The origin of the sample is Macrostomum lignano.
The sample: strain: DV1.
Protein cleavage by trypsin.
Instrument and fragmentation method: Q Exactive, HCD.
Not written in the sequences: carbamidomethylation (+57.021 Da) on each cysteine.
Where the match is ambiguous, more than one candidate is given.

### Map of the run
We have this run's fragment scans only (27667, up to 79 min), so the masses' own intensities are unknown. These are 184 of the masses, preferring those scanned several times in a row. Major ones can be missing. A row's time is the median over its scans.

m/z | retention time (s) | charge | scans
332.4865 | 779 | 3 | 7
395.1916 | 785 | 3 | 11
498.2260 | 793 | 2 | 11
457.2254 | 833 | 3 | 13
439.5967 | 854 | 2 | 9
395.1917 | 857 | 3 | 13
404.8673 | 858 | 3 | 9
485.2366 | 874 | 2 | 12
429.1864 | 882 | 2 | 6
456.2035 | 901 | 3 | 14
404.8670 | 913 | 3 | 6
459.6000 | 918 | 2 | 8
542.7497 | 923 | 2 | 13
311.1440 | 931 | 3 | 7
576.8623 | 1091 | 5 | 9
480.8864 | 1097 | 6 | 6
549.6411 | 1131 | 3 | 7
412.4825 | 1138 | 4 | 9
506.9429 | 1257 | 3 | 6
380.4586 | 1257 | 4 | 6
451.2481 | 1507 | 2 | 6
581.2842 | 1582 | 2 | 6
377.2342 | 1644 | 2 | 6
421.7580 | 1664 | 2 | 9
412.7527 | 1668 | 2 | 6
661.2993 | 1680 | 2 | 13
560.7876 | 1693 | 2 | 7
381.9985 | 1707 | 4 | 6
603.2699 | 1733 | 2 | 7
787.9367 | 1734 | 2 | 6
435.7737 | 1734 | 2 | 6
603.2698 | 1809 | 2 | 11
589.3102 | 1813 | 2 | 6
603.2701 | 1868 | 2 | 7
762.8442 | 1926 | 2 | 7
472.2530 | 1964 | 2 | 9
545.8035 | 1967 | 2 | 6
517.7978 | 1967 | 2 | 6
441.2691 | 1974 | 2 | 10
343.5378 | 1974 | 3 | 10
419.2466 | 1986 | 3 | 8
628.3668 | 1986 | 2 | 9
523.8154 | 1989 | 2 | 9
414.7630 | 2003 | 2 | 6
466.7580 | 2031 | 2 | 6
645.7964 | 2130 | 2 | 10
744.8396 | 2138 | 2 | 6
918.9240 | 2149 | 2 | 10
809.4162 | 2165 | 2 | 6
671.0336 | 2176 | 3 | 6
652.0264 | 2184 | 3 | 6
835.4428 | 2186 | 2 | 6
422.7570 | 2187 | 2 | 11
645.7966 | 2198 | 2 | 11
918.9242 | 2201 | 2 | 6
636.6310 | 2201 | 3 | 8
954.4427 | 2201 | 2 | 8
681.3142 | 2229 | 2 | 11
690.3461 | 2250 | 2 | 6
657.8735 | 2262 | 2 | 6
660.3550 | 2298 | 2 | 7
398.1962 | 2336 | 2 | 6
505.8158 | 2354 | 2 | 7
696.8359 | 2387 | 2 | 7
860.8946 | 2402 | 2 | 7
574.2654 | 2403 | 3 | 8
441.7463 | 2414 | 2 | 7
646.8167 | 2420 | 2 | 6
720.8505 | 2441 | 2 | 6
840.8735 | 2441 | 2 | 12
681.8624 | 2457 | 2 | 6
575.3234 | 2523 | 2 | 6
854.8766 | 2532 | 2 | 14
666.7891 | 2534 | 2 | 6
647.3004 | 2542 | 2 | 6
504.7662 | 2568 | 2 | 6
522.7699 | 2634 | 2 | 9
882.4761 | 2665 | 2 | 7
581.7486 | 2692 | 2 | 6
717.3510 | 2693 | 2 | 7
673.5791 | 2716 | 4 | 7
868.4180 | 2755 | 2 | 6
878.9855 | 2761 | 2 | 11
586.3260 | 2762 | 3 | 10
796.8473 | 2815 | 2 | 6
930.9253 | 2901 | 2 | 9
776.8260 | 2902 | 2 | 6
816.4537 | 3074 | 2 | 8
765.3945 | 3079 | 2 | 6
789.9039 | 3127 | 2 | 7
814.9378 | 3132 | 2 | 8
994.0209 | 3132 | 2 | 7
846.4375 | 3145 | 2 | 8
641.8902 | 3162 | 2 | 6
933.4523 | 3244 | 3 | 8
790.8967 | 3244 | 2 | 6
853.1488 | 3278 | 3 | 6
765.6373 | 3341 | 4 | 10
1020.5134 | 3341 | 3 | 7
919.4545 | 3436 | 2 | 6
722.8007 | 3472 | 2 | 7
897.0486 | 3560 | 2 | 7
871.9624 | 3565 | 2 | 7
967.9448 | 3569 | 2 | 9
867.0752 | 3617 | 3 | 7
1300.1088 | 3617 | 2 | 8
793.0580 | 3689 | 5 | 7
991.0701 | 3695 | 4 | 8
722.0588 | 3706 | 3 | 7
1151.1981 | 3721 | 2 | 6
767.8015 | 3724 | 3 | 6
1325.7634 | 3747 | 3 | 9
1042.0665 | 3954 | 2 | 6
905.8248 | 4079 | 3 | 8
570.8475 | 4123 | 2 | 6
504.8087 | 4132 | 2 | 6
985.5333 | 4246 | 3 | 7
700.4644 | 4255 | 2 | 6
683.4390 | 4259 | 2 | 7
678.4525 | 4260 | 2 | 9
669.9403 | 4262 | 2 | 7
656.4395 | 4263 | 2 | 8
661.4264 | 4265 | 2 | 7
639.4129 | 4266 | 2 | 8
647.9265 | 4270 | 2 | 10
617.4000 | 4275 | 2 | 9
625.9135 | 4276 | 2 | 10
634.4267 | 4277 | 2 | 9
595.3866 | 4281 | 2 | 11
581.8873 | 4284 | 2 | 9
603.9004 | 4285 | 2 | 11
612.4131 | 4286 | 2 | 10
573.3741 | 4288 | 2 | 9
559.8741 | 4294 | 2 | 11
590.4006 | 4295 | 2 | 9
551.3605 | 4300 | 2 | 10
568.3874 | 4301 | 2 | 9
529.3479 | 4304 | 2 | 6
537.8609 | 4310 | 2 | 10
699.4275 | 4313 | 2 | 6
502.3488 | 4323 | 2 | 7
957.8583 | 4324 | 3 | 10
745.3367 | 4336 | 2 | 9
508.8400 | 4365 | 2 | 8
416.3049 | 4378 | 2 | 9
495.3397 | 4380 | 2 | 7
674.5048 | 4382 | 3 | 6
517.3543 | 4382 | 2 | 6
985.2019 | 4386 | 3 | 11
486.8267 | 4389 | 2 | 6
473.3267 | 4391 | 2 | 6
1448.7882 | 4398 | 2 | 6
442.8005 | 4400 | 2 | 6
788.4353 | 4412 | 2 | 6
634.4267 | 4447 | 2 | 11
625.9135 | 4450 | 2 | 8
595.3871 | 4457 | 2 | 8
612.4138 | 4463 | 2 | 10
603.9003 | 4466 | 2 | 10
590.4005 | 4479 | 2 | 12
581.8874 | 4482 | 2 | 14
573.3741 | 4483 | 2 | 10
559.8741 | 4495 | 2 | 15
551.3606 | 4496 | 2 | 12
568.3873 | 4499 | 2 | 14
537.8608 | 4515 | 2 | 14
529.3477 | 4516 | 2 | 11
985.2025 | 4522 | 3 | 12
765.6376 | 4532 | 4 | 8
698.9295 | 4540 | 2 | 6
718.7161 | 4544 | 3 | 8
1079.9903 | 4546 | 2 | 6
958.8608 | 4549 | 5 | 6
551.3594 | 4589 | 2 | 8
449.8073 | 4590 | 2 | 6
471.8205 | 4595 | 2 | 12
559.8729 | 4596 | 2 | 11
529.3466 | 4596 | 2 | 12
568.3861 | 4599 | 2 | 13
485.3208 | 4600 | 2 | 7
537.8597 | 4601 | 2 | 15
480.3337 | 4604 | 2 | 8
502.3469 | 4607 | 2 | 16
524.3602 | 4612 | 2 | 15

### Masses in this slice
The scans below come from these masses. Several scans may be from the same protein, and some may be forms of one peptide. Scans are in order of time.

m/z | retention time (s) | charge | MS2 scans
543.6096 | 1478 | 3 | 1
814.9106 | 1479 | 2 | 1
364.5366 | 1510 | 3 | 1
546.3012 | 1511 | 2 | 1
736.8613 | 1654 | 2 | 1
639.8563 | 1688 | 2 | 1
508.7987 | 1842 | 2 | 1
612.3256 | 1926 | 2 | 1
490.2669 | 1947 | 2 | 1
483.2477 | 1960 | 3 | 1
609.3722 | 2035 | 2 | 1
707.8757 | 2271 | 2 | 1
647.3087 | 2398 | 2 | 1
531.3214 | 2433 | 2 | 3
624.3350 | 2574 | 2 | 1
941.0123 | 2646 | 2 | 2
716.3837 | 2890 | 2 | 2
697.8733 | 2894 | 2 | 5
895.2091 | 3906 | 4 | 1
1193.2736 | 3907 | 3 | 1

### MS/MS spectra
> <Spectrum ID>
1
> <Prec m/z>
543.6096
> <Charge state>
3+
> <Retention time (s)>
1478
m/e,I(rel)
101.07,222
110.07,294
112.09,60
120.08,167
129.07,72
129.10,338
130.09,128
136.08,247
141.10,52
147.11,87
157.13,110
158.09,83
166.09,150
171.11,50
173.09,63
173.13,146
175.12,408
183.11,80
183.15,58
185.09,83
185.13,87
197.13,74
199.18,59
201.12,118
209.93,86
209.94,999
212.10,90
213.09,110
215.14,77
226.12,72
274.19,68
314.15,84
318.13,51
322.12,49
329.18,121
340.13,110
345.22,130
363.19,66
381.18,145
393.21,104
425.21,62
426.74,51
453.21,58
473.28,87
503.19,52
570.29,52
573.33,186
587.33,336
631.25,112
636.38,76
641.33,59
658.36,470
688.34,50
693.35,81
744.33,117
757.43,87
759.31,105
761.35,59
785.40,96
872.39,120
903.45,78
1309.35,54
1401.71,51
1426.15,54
Hits:
* ISDHYQQVANQAVR (confidence 99%)
From: FAD-binding PCMH-type domain-containing protein (A0A1I8GWF4)
Peak identities: 101.07 -> immonium Q | 110.07 -> immonium H | 112.09 -> immonium R-NH3 | 136.08 -> immonium Y | 158.09 -> y1-NH3 | 173.13 -> a2 | 175.12 -> y1 | 183.11 -> b2-H2O | 201.12 -> b2 | 274.19 -> y2 | 314.15 -> int(ANQ) | 322.12 -> int(SDH-H2O) | 340.13 -> int(SDH) | 345.22 -> y3 | 425.21 -> a4 | 453.21 -> b4 | 473.28 -> y4 | 503.19 -> int(SDHY) | 570.29 -> y5-NH3 | 587.33 -> y5 | 641.33 -> y6-NH3 | 658.36 -> y6 | 744.33 -> b6 | 757.43 -> y7 | 872.39 -> b7

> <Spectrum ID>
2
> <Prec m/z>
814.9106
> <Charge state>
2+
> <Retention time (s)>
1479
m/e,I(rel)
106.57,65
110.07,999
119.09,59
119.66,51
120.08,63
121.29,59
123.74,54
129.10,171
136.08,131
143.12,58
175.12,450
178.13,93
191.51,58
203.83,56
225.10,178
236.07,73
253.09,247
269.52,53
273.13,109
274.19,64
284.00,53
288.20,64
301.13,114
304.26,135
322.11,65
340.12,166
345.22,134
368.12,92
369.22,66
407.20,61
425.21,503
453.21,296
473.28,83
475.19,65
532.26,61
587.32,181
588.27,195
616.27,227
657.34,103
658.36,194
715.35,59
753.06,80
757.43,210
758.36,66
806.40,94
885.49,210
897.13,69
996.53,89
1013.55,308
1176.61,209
Same neutral mass as scan 1, in a different charge state and at about the same time. Shared peaks include scan 1's b4, y1, y2, y3, y4, y5, y6 and y7.
Hits:
* ISDHYQQVANQAVR (confidence 99%)
From: FAD-binding PCMH-type domain-containing protein (A0A1I8GWF4)
Peak identities: 110.07 -> immonium H | 136.08 -> immonium Y | 175.12 -> y1 | 225.10 -> int(DH-CO) | 253.09 -> int(DH) | 273.13 -> int(HY-CO) | 274.19 -> y2 | 301.13 -> int(HY) | 322.11 -> int(SDH-H2O) | 340.12 -> int(SDH) | 345.22 -> y3 | 425.21 -> a4 | 453.21 -> b4 | 473.28 -> y4 | 587.32 -> y5 | 588.27 -> a5 | 616.27 -> b5 | 657.34 -> y11 2+ | 658.36 -> y6 | 757.43 -> y7 | 758.36 -> y13 2+ | 806.40 -> prec-NH3 2+ | 885.49 -> y8 | 996.53 -> y9-NH3 | 1013.55 -> y9 | 1176.61 -> y10

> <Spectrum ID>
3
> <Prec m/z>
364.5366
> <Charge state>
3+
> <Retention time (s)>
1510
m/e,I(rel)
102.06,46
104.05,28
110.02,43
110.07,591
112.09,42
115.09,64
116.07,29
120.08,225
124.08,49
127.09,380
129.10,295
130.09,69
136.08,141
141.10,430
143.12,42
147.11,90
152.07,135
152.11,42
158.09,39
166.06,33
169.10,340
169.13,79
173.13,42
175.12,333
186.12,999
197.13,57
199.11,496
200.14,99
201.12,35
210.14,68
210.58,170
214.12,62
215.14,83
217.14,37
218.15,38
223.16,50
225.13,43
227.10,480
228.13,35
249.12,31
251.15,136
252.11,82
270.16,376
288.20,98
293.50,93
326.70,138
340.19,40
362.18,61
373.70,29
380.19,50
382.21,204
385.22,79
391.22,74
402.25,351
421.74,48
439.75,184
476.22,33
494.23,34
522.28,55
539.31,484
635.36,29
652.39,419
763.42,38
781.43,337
Hits:
* NVPELHNIR (confidence 99%)
From: FAD-binding PCMH-type domain-containing protein (A0A1I8GWF4)
Peak identities: 102.06 -> immonium E | 110.07 -> immonium H | 112.09 -> immonium R-NH3 | 158.09 -> y1-NH3 | 169.13 -> int(VP-CO) | 175.12 -> y1 | 186.12 -> a2 | 197.13 -> int(VP) | 199.11 -> int(PE-CO) | 200.14 -> int(NI-CO) | 214.12 -> b2 | 223.16 -> int(LH-CO) | 227.10 -> int(PE) | 228.13 -> int(NI) | 251.15 -> int(LH) | 252.11 -> int(HN) | 270.16 -> y4 2+ | 288.20 -> y2 | 293.50 -> y7 3+ | 326.70 -> y5 2+ | 340.19 -> int(PEL) | 362.18 -> int(ELH-H2O) | 380.19 -> int(ELH) | 382.21 -> y6-H2O 2+ | 385.22 -> y3-NH3 | 391.22 -> y6 2+ | 402.25 -> y3 | 439.75 -> y7 2+ | 494.23 -> int(ELHN) | 522.28 -> y4-NH3 | 539.31 -> y4 | 635.36 -> y5-NH3 | 652.39 -> y5 | 763.42 -> y6-H2O | 781.43 -> y6

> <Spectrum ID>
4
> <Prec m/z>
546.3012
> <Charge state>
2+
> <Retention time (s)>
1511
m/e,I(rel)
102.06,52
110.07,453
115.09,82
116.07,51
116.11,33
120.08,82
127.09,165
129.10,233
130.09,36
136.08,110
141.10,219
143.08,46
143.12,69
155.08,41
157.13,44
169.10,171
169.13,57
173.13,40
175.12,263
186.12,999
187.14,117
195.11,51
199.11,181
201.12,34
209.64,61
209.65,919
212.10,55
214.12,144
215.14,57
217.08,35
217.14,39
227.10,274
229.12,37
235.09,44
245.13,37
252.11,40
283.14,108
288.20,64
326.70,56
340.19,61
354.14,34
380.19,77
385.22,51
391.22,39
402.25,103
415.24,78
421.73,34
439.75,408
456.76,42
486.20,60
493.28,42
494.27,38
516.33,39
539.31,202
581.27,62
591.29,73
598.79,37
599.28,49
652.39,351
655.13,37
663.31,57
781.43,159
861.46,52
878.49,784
The same neutral mass as scan 3, in a different charge state and at about the same time. Shared peaks include that scan's y2, y3, y4, y5, y5 2+, y6, y6 2+ and y7 2+.
Hits:
* NVPELHNIR (confidence 99%)
From: FAD-binding PCMH-type domain-containing protein (A0A1I8GWF4)
Peak identities: 102.06 -> immonium E | 110.07 -> immonium H | 175.12 -> y1 | 186.12 -> a2 | 199.11 -> int(PE-CO) | 214.12 -> b2 | 227.10 -> int(PE) | 252.11 -> int(HN) | 288.20 -> y2 | 326.70 -> y5 2+ | 340.19 -> int(PEL) | 380.19 -> int(ELH) | 385.22 -> y3-NH3 | 391.22 -> y6 2+ | 402.25 -> y3 | 439.75 -> y7 2+ | 539.31 -> y4 | 591.29 -> int(PELHN) | 652.39 -> y5 | 781.43 -> y6 | 861.46 -> y7-NH3 | 878.49 -> y7

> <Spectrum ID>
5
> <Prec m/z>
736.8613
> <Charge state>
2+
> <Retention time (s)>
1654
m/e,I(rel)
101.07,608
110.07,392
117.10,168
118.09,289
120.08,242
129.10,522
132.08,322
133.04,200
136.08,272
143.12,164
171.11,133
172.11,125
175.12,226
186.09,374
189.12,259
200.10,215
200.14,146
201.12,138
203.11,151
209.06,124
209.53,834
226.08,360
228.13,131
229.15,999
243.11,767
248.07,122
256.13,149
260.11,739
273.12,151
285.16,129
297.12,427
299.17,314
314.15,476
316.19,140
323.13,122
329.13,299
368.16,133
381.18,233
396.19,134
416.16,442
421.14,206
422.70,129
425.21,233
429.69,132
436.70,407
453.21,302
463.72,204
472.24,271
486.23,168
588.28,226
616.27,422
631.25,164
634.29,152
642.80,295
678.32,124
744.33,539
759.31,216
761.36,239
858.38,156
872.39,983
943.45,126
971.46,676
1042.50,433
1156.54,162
Compared with scan 2, this peptide measures about 156.10 Da lighter. Recurring here: that scan's b4 and b5. Shifted by that mass: scan 2's y2 to 118.09 (y1 here), y3 to 189.12 (y2 here).
Hits:
* ISDHYQQVANQAV (confidence 99%)
From: FAD-binding PCMH-type domain-containing protein (A0A1I8GWF4)
Peak identities: 101.07 -> immonium Q | 110.07 -> immonium H | 118.09 -> y1 | 136.08 -> immonium Y | 171.11 -> y2-H2O | 189.12 -> y2 | 201.12 -> b2 | 285.16 -> int(VAN) | 299.17 -> y3-H2O | 314.15 -> int(ANQ) | 416.16 -> int(DHY) | 425.21 -> a4 | 436.70 -> b7 2+ | 453.21 -> b4 | 486.23 -> b8 2+ | 588.28 -> a5 | 616.27 -> b5 | 634.29 -> b11-NH3 2+ | 642.80 -> b11 2+ | 678.32 -> b12 2+ | 744.33 -> b6 | 872.39 -> b7 | 971.46 -> b8 | 1042.50 -> b9 | 1156.54 -> b10

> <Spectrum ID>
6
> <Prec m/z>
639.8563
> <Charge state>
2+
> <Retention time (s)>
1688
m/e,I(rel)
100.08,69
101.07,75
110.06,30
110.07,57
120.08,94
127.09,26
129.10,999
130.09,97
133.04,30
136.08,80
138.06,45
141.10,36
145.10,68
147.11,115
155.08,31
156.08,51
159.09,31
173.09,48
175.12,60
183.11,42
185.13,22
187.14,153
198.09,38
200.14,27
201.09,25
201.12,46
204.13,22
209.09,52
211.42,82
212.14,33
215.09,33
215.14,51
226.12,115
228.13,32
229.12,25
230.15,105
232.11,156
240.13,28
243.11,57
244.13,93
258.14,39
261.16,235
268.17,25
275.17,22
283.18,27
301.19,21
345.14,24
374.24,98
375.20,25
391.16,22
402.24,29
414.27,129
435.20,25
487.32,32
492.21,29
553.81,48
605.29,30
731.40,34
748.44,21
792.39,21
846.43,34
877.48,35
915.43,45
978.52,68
Hits:
* ATKTENFLLNK (confidence 99%)
From: FAD-binding PCMH-type domain-containing protein (A0A1I8GWF4)
Peak identities: 120.08 -> immonium F | 129.10 -> y1-H2O | 130.09 -> y1-NH3 | 145.10 -> a2 | 147.11 -> y1 | 155.08 -> b2-H2O | 173.09 -> b2 | 244.13 -> y2-NH3 | 261.16 -> y2 | 283.18 -> b3-H2O | 301.19 -> b3 | 345.14 -> int(TEN) | 374.24 -> y3 | 375.20 -> int(NFL) | 391.16 -> int(ENF) | 402.24 -> b4 | 487.32 -> y4 | 492.21 -> int(TENF) | 553.81 -> y9 2+ | 731.40 -> y6-NH3 | 748.44 -> y6 | 792.39 -> b7 | 877.48 -> y7 | 978.52 -> y8

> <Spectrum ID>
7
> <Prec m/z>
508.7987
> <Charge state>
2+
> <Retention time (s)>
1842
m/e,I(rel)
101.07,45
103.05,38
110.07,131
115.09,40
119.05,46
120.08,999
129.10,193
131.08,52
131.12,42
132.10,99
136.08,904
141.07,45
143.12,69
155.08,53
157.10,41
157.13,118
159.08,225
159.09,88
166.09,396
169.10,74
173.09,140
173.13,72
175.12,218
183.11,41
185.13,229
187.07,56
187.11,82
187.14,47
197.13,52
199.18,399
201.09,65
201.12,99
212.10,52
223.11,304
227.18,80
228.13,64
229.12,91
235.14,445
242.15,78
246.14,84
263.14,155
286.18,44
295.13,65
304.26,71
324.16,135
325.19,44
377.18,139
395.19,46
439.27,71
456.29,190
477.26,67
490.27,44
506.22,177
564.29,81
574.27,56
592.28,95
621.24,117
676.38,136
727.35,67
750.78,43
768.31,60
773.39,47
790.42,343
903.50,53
Hits:
* IINGYPAIR (confidence 90%)
From: Serine protease 12 (BOX15_Mlig019787g1, A0A267FDY5)
Peak identities: 136.08 -> immonium Y | 175.12 -> y1 | 199.18 -> a2 | 227.18 -> b2 | 439.27 -> y4-NH3 | 456.29 -> y4 | 676.38 -> y6 | 773.39 -> y7-NH3 | 790.42 -> y7 | 903.50 -> y8

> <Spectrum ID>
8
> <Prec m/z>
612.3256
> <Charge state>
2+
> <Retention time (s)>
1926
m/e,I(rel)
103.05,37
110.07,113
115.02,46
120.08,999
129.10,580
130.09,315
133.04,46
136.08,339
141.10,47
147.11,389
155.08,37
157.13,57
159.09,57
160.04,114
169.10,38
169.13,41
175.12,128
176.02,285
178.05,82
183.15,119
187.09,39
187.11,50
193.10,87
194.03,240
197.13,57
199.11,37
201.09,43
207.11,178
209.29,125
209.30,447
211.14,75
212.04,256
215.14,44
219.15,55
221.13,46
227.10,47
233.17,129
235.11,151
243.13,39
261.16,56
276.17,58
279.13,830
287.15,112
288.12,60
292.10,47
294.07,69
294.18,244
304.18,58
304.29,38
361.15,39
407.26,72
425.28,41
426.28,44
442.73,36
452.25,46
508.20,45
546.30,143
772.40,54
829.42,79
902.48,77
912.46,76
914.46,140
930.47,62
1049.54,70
Hits:
* FRLEPEGTFK (confidence 99%)
From: Serine protease 12 (BOX15_Mlig019787g1, A0A267FDY5)
Peak identities: 120.08 -> immonium F | 129.10 -> y1-H2O | 130.09 -> y1-NH3 | 147.11 -> y1 | 276.17 -> y2-H2O | 287.15 -> b2-NH3 | 288.12 -> int(EGT) | 294.18 -> y2 | 304.18 -> b2 | 452.25 -> y4 | 546.30 -> b4 | 772.40 -> b6 | 829.42 -> b7 | 902.48 -> a8 | 912.46 -> b8-H2O | 930.47 -> b8

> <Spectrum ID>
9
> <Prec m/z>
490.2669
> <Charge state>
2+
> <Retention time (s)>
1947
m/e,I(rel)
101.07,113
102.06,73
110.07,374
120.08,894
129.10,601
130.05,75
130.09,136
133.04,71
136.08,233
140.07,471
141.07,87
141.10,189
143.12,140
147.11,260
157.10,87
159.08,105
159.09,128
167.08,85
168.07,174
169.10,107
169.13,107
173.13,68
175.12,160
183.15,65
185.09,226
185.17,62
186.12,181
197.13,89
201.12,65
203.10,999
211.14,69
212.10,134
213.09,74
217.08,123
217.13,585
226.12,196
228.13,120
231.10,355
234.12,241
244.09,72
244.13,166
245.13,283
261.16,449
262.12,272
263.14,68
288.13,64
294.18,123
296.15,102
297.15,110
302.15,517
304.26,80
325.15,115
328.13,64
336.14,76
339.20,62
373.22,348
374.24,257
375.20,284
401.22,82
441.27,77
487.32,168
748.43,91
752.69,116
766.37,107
Hits:
* TENFLLNK at M+1 (confidence 99%)
From: FAD-binding PCMH-type domain-containing protein (A0A1I8GWF4)
Peak identities: 102.06 -> immonium E | 120.08 -> immonium F | 129.10 -> y1-H2O | 130.09 -> y1-NH3 | 147.11 -> y1 | 203.10 -> a2 | 213.09 -> b2-H2O | 231.10 -> b2 | 244.13 -> y2-NH3 | 261.16 -> y2 | 374.24 -> y3 | 375.20 -> int(NFL) | 487.32 -> y4 | 748.43 -> y6

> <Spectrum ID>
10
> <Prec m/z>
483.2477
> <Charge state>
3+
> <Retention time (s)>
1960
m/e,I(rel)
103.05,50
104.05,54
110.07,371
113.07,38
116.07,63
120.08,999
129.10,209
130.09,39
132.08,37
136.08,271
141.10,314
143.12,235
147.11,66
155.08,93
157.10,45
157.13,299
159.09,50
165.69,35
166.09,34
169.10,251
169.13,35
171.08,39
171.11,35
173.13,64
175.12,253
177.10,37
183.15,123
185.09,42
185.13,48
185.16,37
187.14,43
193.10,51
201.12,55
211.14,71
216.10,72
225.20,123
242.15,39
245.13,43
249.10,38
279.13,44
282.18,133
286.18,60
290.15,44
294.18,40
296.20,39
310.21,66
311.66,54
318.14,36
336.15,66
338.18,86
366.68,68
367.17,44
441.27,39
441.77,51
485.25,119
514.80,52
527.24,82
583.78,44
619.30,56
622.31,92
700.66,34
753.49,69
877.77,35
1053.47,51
Hits:
* LPAISTDQHFYR (confidence 99%)
From: FAD-binding PCMH-type domain-containing protein (A0A1I8GWF4)
Peak identities: 110.07 -> immonium H | 120.08 -> immonium F | 136.08 -> immonium Y | 141.10 -> int(PA-CO) | 157.13 -> int(AI-CO) | 169.10 -> int(PA) | 173.13 -> int(IS-CO) | 175.12 -> y1 | 183.15 -> a2 | 185.13 -> int(AI) | 201.12 -> int(IS) | 211.14 -> b2 | 282.18 -> b3 | 311.66 -> y4 2+ | 338.18 -> y2 | 367.17 -> y5-NH3 2+ | 485.25 -> y3 | 527.24 -> y8 2+ | 583.78 -> y9 2+ | 619.30 -> y10 2+ | 622.31 -> y4 | 1053.47 -> y8

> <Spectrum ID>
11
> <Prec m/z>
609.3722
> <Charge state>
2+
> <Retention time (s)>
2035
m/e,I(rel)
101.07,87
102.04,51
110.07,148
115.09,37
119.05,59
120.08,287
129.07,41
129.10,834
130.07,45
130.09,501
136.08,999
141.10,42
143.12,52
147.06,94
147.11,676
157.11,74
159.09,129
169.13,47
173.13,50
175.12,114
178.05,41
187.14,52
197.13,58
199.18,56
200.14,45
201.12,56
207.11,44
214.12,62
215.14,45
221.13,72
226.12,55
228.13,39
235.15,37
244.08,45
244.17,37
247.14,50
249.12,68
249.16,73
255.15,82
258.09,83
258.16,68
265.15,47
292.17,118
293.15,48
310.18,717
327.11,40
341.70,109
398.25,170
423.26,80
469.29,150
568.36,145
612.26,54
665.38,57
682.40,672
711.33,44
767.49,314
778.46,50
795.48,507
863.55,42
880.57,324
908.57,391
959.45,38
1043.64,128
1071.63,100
Hits:
* RQLAVNLLYK (confidence 99%)
From: FAD-binding PCMH-type domain-containing protein (A0A1I8GWF4)
Peak identities: 101.07 -> immonium Q | 129.10 -> y1-H2O | 130.09 -> y1-NH3 | 136.08 -> immonium Y | 147.11 -> y1 | 200.14 -> int(NL-CO) | 214.12 -> int(VN) | 228.13 -> int(NL) | 292.17 -> y2-H2O | 293.15 -> y2-NH3 | 310.18 -> y2 | 341.70 -> b6 2+ | 398.25 -> b3 | 423.26 -> y3 | 469.29 -> b4 | 568.36 -> b5 | 665.38 -> b6-NH3 | 682.40 -> b6 | 767.49 -> a7 | 778.46 -> b7-NH3 | 795.48 -> b7 | 880.57 -> a8 | 908.57 -> b8 | 1043.64 -> a9 | 1071.63 -> b9

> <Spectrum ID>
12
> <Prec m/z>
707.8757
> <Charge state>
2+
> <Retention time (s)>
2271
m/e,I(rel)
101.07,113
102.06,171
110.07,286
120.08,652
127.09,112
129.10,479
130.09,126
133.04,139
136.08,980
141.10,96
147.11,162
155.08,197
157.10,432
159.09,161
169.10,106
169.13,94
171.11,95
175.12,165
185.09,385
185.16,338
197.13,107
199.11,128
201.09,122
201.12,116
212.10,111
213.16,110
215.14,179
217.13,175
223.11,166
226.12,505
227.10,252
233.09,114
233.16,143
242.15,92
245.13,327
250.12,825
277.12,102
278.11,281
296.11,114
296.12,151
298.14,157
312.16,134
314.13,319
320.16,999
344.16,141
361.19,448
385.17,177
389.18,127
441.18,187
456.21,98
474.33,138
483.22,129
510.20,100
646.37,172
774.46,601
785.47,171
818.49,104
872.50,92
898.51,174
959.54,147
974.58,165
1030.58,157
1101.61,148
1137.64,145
Hits:
* SPEAASSPVDTLLK (confidence 99%)
From: Serine protease 12 (BOX15_Mlig019787g1, A0A267FDY5)
Peak identities: 102.06 -> immonium E | 129.10 -> y1-H2O | 130.09 -> y1-NH3 | 147.11 -> y1 | 157.10 -> a2 | 185.09 -> b2 | 296.12 -> b3-H2O | 314.13 -> b3 | 385.17 -> b4 | 456.21 -> b5 | 474.33 -> y4 | 785.47 -> y7 | 872.50 -> y8 | 959.54 -> y9 | 1030.58 -> y10 | 1101.61 -> y11

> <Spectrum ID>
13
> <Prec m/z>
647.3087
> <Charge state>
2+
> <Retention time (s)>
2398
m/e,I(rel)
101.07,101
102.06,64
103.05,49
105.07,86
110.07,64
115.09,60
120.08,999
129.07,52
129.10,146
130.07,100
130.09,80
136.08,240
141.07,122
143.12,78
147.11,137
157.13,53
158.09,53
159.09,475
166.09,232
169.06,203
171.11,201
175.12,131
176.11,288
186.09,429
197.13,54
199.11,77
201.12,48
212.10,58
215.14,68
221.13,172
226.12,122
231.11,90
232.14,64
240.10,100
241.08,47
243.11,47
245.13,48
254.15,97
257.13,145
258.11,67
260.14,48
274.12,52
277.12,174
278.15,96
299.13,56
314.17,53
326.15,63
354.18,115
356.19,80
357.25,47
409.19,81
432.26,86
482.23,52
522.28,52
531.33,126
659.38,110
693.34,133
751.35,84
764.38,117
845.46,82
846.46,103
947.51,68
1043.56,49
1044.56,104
Hits:
* ANASWAGNLMMK (confidence 99%)
From: FAD-binding PCMH-type domain-containing protein (A0A1I8GWF4)
Peak identities: 129.10 -> y1-H2O | 130.09 -> y1-NH3 | 147.11 -> y1 | 158.09 -> a2 | 159.09 -> immonium W | 169.06 -> b2-NH3 | 186.09 -> b2 | 240.10 -> b3-NH3 | 243.11 -> int(AGN) | 257.13 -> b3 | 260.14 -> y2-H2O | 278.15 -> y2 | 326.15 -> b4-H2O | 356.19 -> int(AGNL) | 409.19 -> y3 | 522.28 -> y4 | 693.34 -> y6 | 764.38 -> y7
Apparently also in the isolation window: FTPTWQVTVGR [z=2] - 175.12 -> y1 | 232.14 -> y2 | 432.26 -> y4 | 531.33 -> y5 | 659.38 -> y6 | 845.46 -> y7 | 1043.56 -> y9

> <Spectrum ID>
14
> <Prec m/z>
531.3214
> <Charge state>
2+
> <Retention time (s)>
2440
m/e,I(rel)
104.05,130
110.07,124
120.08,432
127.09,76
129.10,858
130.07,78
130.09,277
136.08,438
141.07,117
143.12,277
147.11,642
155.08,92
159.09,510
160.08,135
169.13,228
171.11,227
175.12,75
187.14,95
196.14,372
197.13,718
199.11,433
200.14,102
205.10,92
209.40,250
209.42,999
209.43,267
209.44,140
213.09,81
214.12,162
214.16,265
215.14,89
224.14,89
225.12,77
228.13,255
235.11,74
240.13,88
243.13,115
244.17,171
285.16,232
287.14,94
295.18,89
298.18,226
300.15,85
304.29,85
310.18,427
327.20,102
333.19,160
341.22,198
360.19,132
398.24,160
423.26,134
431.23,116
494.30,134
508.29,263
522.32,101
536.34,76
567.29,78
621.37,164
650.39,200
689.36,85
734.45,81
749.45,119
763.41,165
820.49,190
Relative to scan 11, this peptide measures about 156.10 Da lighter. Shared peaks include scan 11's y1, y2 and y3.
Hits:
* QLAVNLLYK (confidence 99%)
From: FAD-binding PCMH-type domain-containing protein (A0A1I8GWF4)
Peak identities: 129.10 -> y1-H2O | 130.09 -> y1-NH3 | 136.08 -> immonium Y | 147.11 -> y1 | 214.16 -> a2 | 224.14 -> b2-H2O | 225.12 -> b2-NH3 | 285.16 -> int(AVN) | 295.18 -> b3-H2O | 310.18 -> y2 | 327.20 -> int(VNL) | 341.22 -> int(NLL) | 398.24 -> int(LAVN) | 423.26 -> y3 | 508.29 -> b5-H2O | 522.32 -> prec-H2O 2+ | 536.34 -> y4 | 621.37 -> b6-H2O | 650.39 -> y5 | 734.45 -> b7-H2O | 749.45 -> y6 | 820.49 -> y7

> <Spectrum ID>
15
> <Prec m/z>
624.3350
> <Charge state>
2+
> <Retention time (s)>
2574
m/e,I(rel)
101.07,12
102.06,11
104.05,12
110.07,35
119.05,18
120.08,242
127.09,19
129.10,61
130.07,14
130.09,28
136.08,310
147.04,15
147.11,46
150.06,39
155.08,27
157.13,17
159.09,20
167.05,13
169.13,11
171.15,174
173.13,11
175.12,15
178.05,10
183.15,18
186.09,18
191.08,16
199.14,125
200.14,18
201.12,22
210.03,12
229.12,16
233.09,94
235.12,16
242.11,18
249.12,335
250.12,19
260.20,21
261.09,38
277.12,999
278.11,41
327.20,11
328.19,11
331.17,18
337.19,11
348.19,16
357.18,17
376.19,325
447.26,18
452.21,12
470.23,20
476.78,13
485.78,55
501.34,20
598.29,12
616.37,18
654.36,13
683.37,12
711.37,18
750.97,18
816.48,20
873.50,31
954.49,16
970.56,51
Hits:
* YNPGSLDQLLK (confidence 98%)
From: FAD-binding PCMH-type domain-containing protein (A0A1I8GWF4)
Peak identities: 101.07 -> immonium Q | 129.10 -> y1-H2O | 130.09 -> y1-NH3 | 136.08 -> immonium Y | 147.11 -> y1 | 250.12 -> a2 | 260.20 -> y2 | 261.09 -> b2-NH3 | 278.11 -> b2 | 476.78 -> y9-H2O 2+ | 485.78 -> y9 2+ | 501.34 -> y4 | 616.37 -> y5 | 816.48 -> y7 | 873.50 -> y8 | 970.56 -> y9

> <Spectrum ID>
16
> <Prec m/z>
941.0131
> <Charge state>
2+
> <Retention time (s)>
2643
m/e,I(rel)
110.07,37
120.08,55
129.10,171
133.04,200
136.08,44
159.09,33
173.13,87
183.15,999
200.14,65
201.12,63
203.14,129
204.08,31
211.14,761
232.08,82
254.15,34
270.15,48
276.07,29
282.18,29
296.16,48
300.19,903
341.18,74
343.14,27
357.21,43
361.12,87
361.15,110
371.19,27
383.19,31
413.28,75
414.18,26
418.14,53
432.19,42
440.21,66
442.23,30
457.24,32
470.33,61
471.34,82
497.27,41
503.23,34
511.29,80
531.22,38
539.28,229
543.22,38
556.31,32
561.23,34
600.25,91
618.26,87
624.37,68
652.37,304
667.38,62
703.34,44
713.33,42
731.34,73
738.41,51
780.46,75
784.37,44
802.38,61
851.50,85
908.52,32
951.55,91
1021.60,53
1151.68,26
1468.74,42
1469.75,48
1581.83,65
Hits:
* SLCAEGIAKPPTSGVIPIA (confidence 99%)
From: FAD-binding PCMH-type domain-containing protein (A0A1I8GWF4)
Peak identities: 133.04 -> immonium C(cam) | 173.13 -> a2 | 201.12 -> b2 | 203.14 -> y2 | 282.18 -> y3-H2O | 296.16 -> int(PPT) | 300.19 -> y3 | 343.14 -> b3-H2O | 357.21 -> int(SGVI) | 361.12 -> int(CAE) | 361.15 -> b3 | 371.19 -> int(AEGI) | 383.19 -> int(PPTS) | 413.28 -> y4 | 414.18 -> b4-H2O | 418.14 -> int(CAEG) | 432.19 -> b4 | 440.21 -> int(PPTSG) | 442.23 -> int(PTSGV) | 539.28 -> int(PPTSGV) | 543.22 -> b5-H2O | 561.23 -> b5 | 600.25 -> b6-H2O | 618.26 -> b6 | 703.34 -> a7 | 713.33 -> b7-H2O | 731.34 -> b7 | 784.37 -> b8-H2O | 802.38 -> b8 | 951.55 -> y10 | 1468.74 -> b15 | 1469.75 -> b15 M+1 | 1581.83 -> b16

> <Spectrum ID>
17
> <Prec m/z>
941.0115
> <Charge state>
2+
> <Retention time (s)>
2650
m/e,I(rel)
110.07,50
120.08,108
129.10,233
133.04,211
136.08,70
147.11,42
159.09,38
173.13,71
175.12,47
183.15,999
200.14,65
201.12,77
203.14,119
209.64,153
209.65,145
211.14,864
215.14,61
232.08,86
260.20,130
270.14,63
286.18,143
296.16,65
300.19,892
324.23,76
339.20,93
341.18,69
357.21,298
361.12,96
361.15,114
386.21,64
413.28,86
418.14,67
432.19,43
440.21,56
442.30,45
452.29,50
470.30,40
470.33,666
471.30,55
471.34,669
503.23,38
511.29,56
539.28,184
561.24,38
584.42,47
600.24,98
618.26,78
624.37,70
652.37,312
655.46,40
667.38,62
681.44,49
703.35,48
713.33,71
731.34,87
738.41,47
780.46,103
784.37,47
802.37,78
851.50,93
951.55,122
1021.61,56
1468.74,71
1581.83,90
Same precursor as scan 16 and at about the same time. The peaks in common include that scan's b7, b8, b15, b16, y2, y3, y4 and y10.
Hits:
* SLCAEGIAKPPTSGVIPIA (confidence 98%)
From: FAD-binding PCMH-type domain-containing protein (A0A1I8GWF4)
Peak identities: 133.04 -> immonium C(cam) | 173.13 -> a2 | 201.12 -> b2 | 203.14 -> y2 | 296.16 -> int(PPT) | 300.19 -> y3 | 324.23 -> int(IPI) | 357.21 -> int(SGVI) | 361.12 -> int(CAE) | 361.15 -> b3 | 413.28 -> y4 | 418.14 -> int(CAEG) | 432.19 -> b4 | 440.21 -> int(PPTSG) | 539.28 -> int(PPTSGV) | 561.24 -> b5 | 600.24 -> b6-H2O | 618.26 -> b6 | 703.35 -> a7 | 713.33 -> b7-H2O | 731.34 -> b7 | 784.37 -> b8-H2O | 802.37 -> b8 | 951.55 -> y10 | 1468.74 -> b15 | 1581.83 -> b16

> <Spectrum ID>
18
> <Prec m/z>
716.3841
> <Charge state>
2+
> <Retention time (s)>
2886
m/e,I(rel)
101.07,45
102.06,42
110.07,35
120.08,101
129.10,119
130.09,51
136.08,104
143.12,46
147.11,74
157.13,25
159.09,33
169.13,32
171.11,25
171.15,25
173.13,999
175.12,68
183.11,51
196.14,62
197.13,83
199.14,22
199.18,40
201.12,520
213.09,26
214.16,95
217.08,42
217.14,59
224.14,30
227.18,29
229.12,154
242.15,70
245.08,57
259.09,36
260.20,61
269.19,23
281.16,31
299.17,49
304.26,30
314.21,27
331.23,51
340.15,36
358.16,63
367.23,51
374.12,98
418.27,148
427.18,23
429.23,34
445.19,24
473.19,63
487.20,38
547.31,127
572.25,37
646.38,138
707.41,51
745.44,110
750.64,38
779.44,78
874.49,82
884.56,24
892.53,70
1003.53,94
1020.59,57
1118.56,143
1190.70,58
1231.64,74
Hits:
* SLLDEEVVESALK (confidence 99%)
From: FAD-binding PCMH-type domain-containing protein (A0A1I8GWF4)
Peak identities: 102.06 -> immonium E | 129.10 -> y1-H2O | 130.09 -> y1-NH3 | 147.11 -> y1 | 171.15 -> int(VV-CO) | 173.13 -> a2 | 183.11 -> b2-H2O | 199.14 -> int(VV) | 199.18 -> int(LL-CO) | 201.12 -> b2 | 217.08 -> int(ES) | 227.18 -> int(LL) | 229.12 -> int(LD) | 245.08 -> int(DE) | 259.09 -> int(EE) | 260.20 -> y2 | 314.21 -> b3 | 331.23 -> y3 | 340.15 -> int(LDE-H2O) | 358.16 -> int(LDE) | 374.12 -> int(DEE) | 418.27 -> y4 | 429.23 -> b4 | 473.19 -> int(DEEV) | 487.20 -> int(LDEE) | 547.31 -> y5 | 646.38 -> y6 | 745.44 -> y7 | 874.49 -> y8 | 1003.53 -> y9 | 1118.56 -> y10 | 1231.64 -> y11
Apparently also in the isolation window: QLGLQINTIYLR [z=2] - 175.12 -> y1 | 242.15 -> b2 | 299.17 -> b3 | 779.44 -> y6 | 892.53 -> y7 | 1020.59 -> y8 | 1190.70 -> y10

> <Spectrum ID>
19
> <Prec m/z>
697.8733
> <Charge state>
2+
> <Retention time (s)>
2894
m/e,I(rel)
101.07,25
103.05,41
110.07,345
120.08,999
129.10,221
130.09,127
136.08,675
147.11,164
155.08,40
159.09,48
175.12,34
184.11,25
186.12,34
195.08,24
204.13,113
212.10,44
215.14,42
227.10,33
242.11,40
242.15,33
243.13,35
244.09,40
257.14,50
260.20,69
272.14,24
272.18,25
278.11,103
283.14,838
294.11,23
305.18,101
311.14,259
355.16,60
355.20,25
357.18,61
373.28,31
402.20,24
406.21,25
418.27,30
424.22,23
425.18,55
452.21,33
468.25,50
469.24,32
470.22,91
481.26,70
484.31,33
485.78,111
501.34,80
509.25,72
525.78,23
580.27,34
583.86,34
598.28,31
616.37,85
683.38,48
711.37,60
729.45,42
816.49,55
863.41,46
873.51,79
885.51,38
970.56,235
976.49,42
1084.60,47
Compared with scan 15, this peptide measures about 147.08 Da heavier. The peaks in common include that scan's y1, y2, y4, y5, y7, y8, y9 and y9 2+. Moved by the same mass: scan 15's b2 to 425.18 (b3 here).
Hits:
* FYNPGSLDQLLK (confidence 90%)
From: FAD-binding PCMH-type domain-containing protein (A0A1I8GWF4)
Peak identities: 101.07 -> immonium Q | 120.08 -> immonium F | 129.10 -> y1-H2O | 130.09 -> y1-NH3 | 136.08 -> immonium Y | 147.11 -> y1 | 155.08 -> int(PG) | 184.11 -> int(NP-CO) | 212.10 -> int(NP) | 242.11 -> int(PGS) | 242.15 -> int(QL) | 244.09 -> int(DQ) | 260.20 -> y2 | 278.11 -> int(YN) | 283.14 -> a2 | 311.14 -> b2 | 355.20 -> int(PGSL) | 357.18 -> int(LDQ) | 373.28 -> y3 | 425.18 -> b3 | 470.22 -> int(PGSLD) | 484.31 -> y4-NH3 | 485.78 -> y9 2+ | 501.34 -> y4 | 598.28 -> int(PGSLDQ) | 616.37 -> y5 | 729.45 -> y6 | 816.49 -> y7 | 873.51 -> y8 | 970.56 -> y9 | 1084.60 -> y10

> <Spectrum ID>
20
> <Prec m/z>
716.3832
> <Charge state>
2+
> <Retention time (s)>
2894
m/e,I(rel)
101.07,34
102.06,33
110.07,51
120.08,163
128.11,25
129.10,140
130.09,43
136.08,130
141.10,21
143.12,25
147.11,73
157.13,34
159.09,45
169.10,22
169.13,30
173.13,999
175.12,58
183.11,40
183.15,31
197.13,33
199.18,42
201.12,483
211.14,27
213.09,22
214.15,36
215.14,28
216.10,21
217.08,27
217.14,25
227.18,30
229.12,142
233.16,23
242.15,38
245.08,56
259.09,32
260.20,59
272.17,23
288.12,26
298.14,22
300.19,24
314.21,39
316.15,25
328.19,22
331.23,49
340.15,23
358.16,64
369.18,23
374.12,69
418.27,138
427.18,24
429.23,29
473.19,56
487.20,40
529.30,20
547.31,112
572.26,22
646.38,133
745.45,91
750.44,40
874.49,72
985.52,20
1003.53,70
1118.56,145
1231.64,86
Same precursor as scan 18 and at about the same time. The peaks in common include scan 18's y4, y5, y6, y7, y8, y9, y10 and y11.
Hits:
* SLLDEEVVESALK (confidence 99%)
From: FAD-binding PCMH-type domain-containing protein (A0A1I8GWF4)
Peak identities: 102.06 -> immonium E | 129.10 -> y1-H2O | 130.09 -> y1-NH3 | 147.11 -> y1 | 173.13 -> a2 | 183.11 -> b2-H2O | 199.18 -> int(LL-CO) | 201.12 -> b2 | 217.08 -> int(ES) | 227.18 -> int(LL) | 229.12 -> int(LD) | 245.08 -> int(DE) | 259.09 -> int(EE) | 260.20 -> y2 | 288.12 -> int(ESA) | 298.14 -> int(VES-H2O) | 314.21 -> b3 | 316.15 -> int(VES) | 328.19 -> int(EVV) | 331.23 -> y3 | 340.15 -> int(LDE-H2O) | 358.16 -> int(LDE) | 374.12 -> int(DEE) | 418.27 -> y4 | 429.23 -> b4 | 473.19 -> int(DEEV) | 487.20 -> int(LDEE) | 529.30 -> y5-H2O | 547.31 -> y5 | 646.38 -> y6 | 745.45 -> y7 | 874.49 -> y8 | 985.52 -> y9-H2O | 1003.53 -> y9 | 1118.56 -> y10 | 1231.64 -> y11

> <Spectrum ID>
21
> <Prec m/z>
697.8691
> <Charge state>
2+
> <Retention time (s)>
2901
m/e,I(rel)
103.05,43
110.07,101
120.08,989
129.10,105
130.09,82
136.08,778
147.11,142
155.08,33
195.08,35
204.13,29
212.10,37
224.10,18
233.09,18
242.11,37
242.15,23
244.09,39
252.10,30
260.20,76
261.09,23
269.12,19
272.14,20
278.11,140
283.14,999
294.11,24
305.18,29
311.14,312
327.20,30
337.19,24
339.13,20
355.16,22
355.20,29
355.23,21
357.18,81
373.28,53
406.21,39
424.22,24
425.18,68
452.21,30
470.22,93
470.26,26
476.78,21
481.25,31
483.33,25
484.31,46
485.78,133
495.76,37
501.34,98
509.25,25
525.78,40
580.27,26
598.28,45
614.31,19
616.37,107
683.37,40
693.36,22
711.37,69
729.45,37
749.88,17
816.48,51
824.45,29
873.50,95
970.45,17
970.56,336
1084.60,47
Same precursor as scan 19 and at about the same time. Recurring here: that scan's y4, y5, y6, y7, y8, y9, y9 2+ and y10.
Hits:
* FYNPGSLDQLLK (confidence 99%)
From: FAD-binding PCMH-type domain-containing protein (A0A1I8GWF4)
Peak identities: 120.08 -> immonium F | 129.10 -> y1-H2O | 130.09 -> y1-NH3 | 136.08 -> immonium Y | 147.11 -> y1 | 155.08 -> int(PG) | 212.10 -> int(NP) | 224.10 -> int(PGS-H2O) | 242.11 -> int(PGS) | 242.15 -> int(QL) | 244.09 -> int(DQ) | 260.20 -> y2 | 269.12 -> int(NPG) | 278.11 -> int(YN) | 283.14 -> a2 | 311.14 -> b2 | 355.20 -> int(PGSL) | 355.23 -> int(QLL) | 357.18 -> int(LDQ) | 373.28 -> y3 | 425.18 -> b3 | 470.22 -> int(PGSLD) | 470.26 -> int(LDQL) | 476.78 -> y9-H2O 2+ | 483.33 -> y4-H2O | 484.31 -> y4-NH3 | 485.78 -> y9 2+ | 501.34 -> y4 | 598.28 -> int(PGSLDQ) | 616.37 -> y5 | 729.45 -> y6 | 816.48 -> y7 | 873.50 -> y8 | 970.56 -> y9 | 1084.60 -> y10

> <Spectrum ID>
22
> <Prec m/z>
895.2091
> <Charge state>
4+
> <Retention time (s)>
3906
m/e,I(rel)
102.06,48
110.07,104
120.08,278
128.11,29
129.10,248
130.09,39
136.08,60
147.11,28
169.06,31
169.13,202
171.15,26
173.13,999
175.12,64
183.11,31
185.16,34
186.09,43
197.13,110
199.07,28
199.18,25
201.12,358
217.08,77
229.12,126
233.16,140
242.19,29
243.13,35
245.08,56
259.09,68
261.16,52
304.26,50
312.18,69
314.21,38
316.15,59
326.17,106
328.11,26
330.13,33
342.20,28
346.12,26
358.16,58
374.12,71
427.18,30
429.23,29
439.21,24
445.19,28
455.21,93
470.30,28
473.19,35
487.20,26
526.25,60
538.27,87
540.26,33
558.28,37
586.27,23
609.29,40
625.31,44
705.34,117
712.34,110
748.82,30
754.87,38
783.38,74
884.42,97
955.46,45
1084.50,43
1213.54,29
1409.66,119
Against scan 18, this peptide measures about 2146.05 Da heavier. Recurring here: scan 18's b2, b3 and b4.
Hits:
* SLLDEEVVESALKVLESEVVPVEEATASSPEHR (confidence 99%)
From: FAD-binding PCMH-type domain-containing protein (A0A1I8GWF4)
Peak identities: 102.06 -> immonium E | 110.07 -> immonium H | 169.13 -> int(VP-CO) | 173.13 -> a2 | 175.12 -> y1 | 183.11 -> b2-H2O | 197.13 -> int(VP) | 199.07 -> int(ES-H2O) | 201.12 -> b2 | 217.08 -> int(ES) | 229.12 -> int(LD) | 242.19 -> int(LK) | 243.13 -> int(LE) | 245.08 -> int(DE) | 259.09 -> int(EE) | 312.18 -> y2 | 314.21 -> b3 | 316.15 -> int(VES) | 326.17 -> int(PVE) | 328.11 -> int(ESE-H2O) | 330.13 -> int(EEA) | 342.20 -> int(LLD) | 346.12 -> int(ESE) | 358.16 -> int(LDE) | 374.12 -> int(DEE) | 429.23 -> b4 | 445.19 -> int(ESEV) | 455.21 -> int(PVEE) | 470.30 -> int(KVLE) | 473.19 -> int(DEEV) | 487.20 -> int(LDEE) | 526.25 -> int(PVEEA) | 538.27 -> y4 | 540.26 -> b5-H2O | 558.28 -> b5 | 625.31 -> y5 | 705.34 -> y13 2+ | 712.34 -> y6 | 754.87 -> y14 2+ | 783.38 -> y7 | 884.42 -> y8 | 955.46 -> y9 | 1084.50 -> y10 | 1213.54 -> y11 | 1409.66 -> y13

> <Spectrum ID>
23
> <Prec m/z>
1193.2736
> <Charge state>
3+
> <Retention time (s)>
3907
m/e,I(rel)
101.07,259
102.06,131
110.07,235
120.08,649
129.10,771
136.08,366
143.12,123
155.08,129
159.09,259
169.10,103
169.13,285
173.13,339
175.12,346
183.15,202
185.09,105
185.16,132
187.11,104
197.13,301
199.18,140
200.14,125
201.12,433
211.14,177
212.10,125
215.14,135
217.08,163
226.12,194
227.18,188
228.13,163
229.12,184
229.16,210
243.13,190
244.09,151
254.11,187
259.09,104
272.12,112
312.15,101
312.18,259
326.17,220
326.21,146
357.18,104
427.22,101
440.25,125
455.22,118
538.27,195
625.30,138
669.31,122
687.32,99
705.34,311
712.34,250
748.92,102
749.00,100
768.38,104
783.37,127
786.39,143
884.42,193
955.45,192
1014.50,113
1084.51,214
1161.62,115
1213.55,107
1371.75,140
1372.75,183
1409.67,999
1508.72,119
The same neutral mass as scan 22, in a different charge state and at about the same time. Recurring here: scan 22's y6, y7, y8, y9, y10, y11, y13 and y13 2+.
Hits:
* SLLDEEVVESALKVLESEVVPVEEATASSPEHR (confidence 99%)
From: FAD-binding PCMH-type domain-containing protein (A0A1I8GWF4)
Peak identities: 102.06 -> immonium E | 110.07 -> immonium H | 173.13 -> a2 | 175.12 -> y1 | 201.12 -> b2 | 254.11 -> int(SSP-H2O) | 272.12 -> int(SSP) | 312.18 -> y2 | 326.17 -> int(PVE) | 455.22 -> int(PVEE) | 538.27 -> y4 | 625.30 -> y5 | 669.31 -> b6-H2O | 687.32 -> b6 | 705.34 -> y13 2+ | 712.34 -> y6 | 768.38 -> b7-H2O | 783.37 -> y7 | 786.39 -> b7 | 884.42 -> y8 | 955.45 -> y9 | 1014.50 -> b9 | 1084.51 -> y10 | 1213.55 -> y11 | 1409.67 -> y13 | 1508.72 -> y14

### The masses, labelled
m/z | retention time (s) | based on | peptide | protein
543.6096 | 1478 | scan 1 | ISDHYQQVANQAVR | FAD-binding PCMH-type domain-containing protein (A0A1I8GWF4)
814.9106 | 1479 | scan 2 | ISDHYQQVANQAVR | FAD-binding PCMH-type domain-containing protein (A0A1I8GWF4)
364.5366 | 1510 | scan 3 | NVPELHNIR | FAD-binding PCMH-type domain-containing protein (A0A1I8GWF4)
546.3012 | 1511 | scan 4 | NVPELHNIR | FAD-binding PCMH-type domain-containing protein (A0A1I8GWF4)
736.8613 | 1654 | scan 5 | ISDHYQQVANQAV | FAD-binding PCMH-type domain-containing protein (A0A1I8GWF4)
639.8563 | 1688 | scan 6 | ATKTENFLLNK | FAD-binding PCMH-type domain-containing protein (A0A1I8GWF4)
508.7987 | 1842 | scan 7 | IINGYPAIR | Serine protease 12 (A0A267FDY5)
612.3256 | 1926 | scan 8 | FRLEPEGTFK | Serine protease 12 (A0A267FDY5)
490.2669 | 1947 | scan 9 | TENFLLNK at M+1 | FAD-binding PCMH-type domain-containing protein (A0A1I8GWF4)
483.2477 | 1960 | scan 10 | LPAISTDQHFYR | FAD-binding PCMH-type domain-containing protein (A0A1I8GWF4)
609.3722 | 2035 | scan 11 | RQLAVNLLYK | FAD-binding PCMH-type domain-containing protein (A0A1I8GWF4)
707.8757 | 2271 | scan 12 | SPEAASSPVDTLLK | Serine protease 12 (A0A267FDY5)
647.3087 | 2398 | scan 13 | ANASWAGNLMMK | FAD-binding PCMH-type domain-containing protein (A0A1I8GWF4)
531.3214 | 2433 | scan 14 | QLAVNLLYK | FAD-binding PCMH-type domain-containing protein (A0A1I8GWF4)
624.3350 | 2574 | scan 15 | YNPGSLDQLLK | FAD-binding PCMH-type domain-containing protein (A0A1I8GWF4)
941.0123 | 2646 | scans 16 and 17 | SLCAEGIAKPPTSGVIPIA | FAD-binding PCMH-type domain-containing protein (A0A1I8GWF4)
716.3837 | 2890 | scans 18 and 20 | SLLDEEVVESALK | FAD-binding PCMH-type domain-containing protein (A0A1I8GWF4)
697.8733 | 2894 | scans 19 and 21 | FYNPGSLDQLLK | FAD-binding PCMH-type domain-containing protein (A0A1I8GWF4)
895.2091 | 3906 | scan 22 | SLLDEEVVESALKVLESEVVPVEEATASSPEHR | FAD-binding PCMH-type domain-containing protein (A0A1I8GWF4)
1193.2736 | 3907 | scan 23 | SLLDEEVVESALKVLESEVVPVEEATASSPEHR | FAD-binding PCMH-type domain-containing protein (A0A1I8GWF4)

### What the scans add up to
- Scans 1, 2, 3, 4, 5, 6, 9, 10, 11, 13, 14, 15, 16, 17, 18, 19, 20, 21, 22 and 23: 14 peptides of FAD-binding PCMH-type domain-containing protein (A0A1I8GWF4). These scans cover residues 189-207, 215-226, 262-270, 307-332, 384-395 and 444-497 of its 1288 residues.
- Scans 7, 8 and 12: 3 peptides of Serine protease 12 (BOX15_Mlig019787g1, A0A267FDY5). These scans cover residues 78-91, 897-906 and 990-998 of its 1231 residues.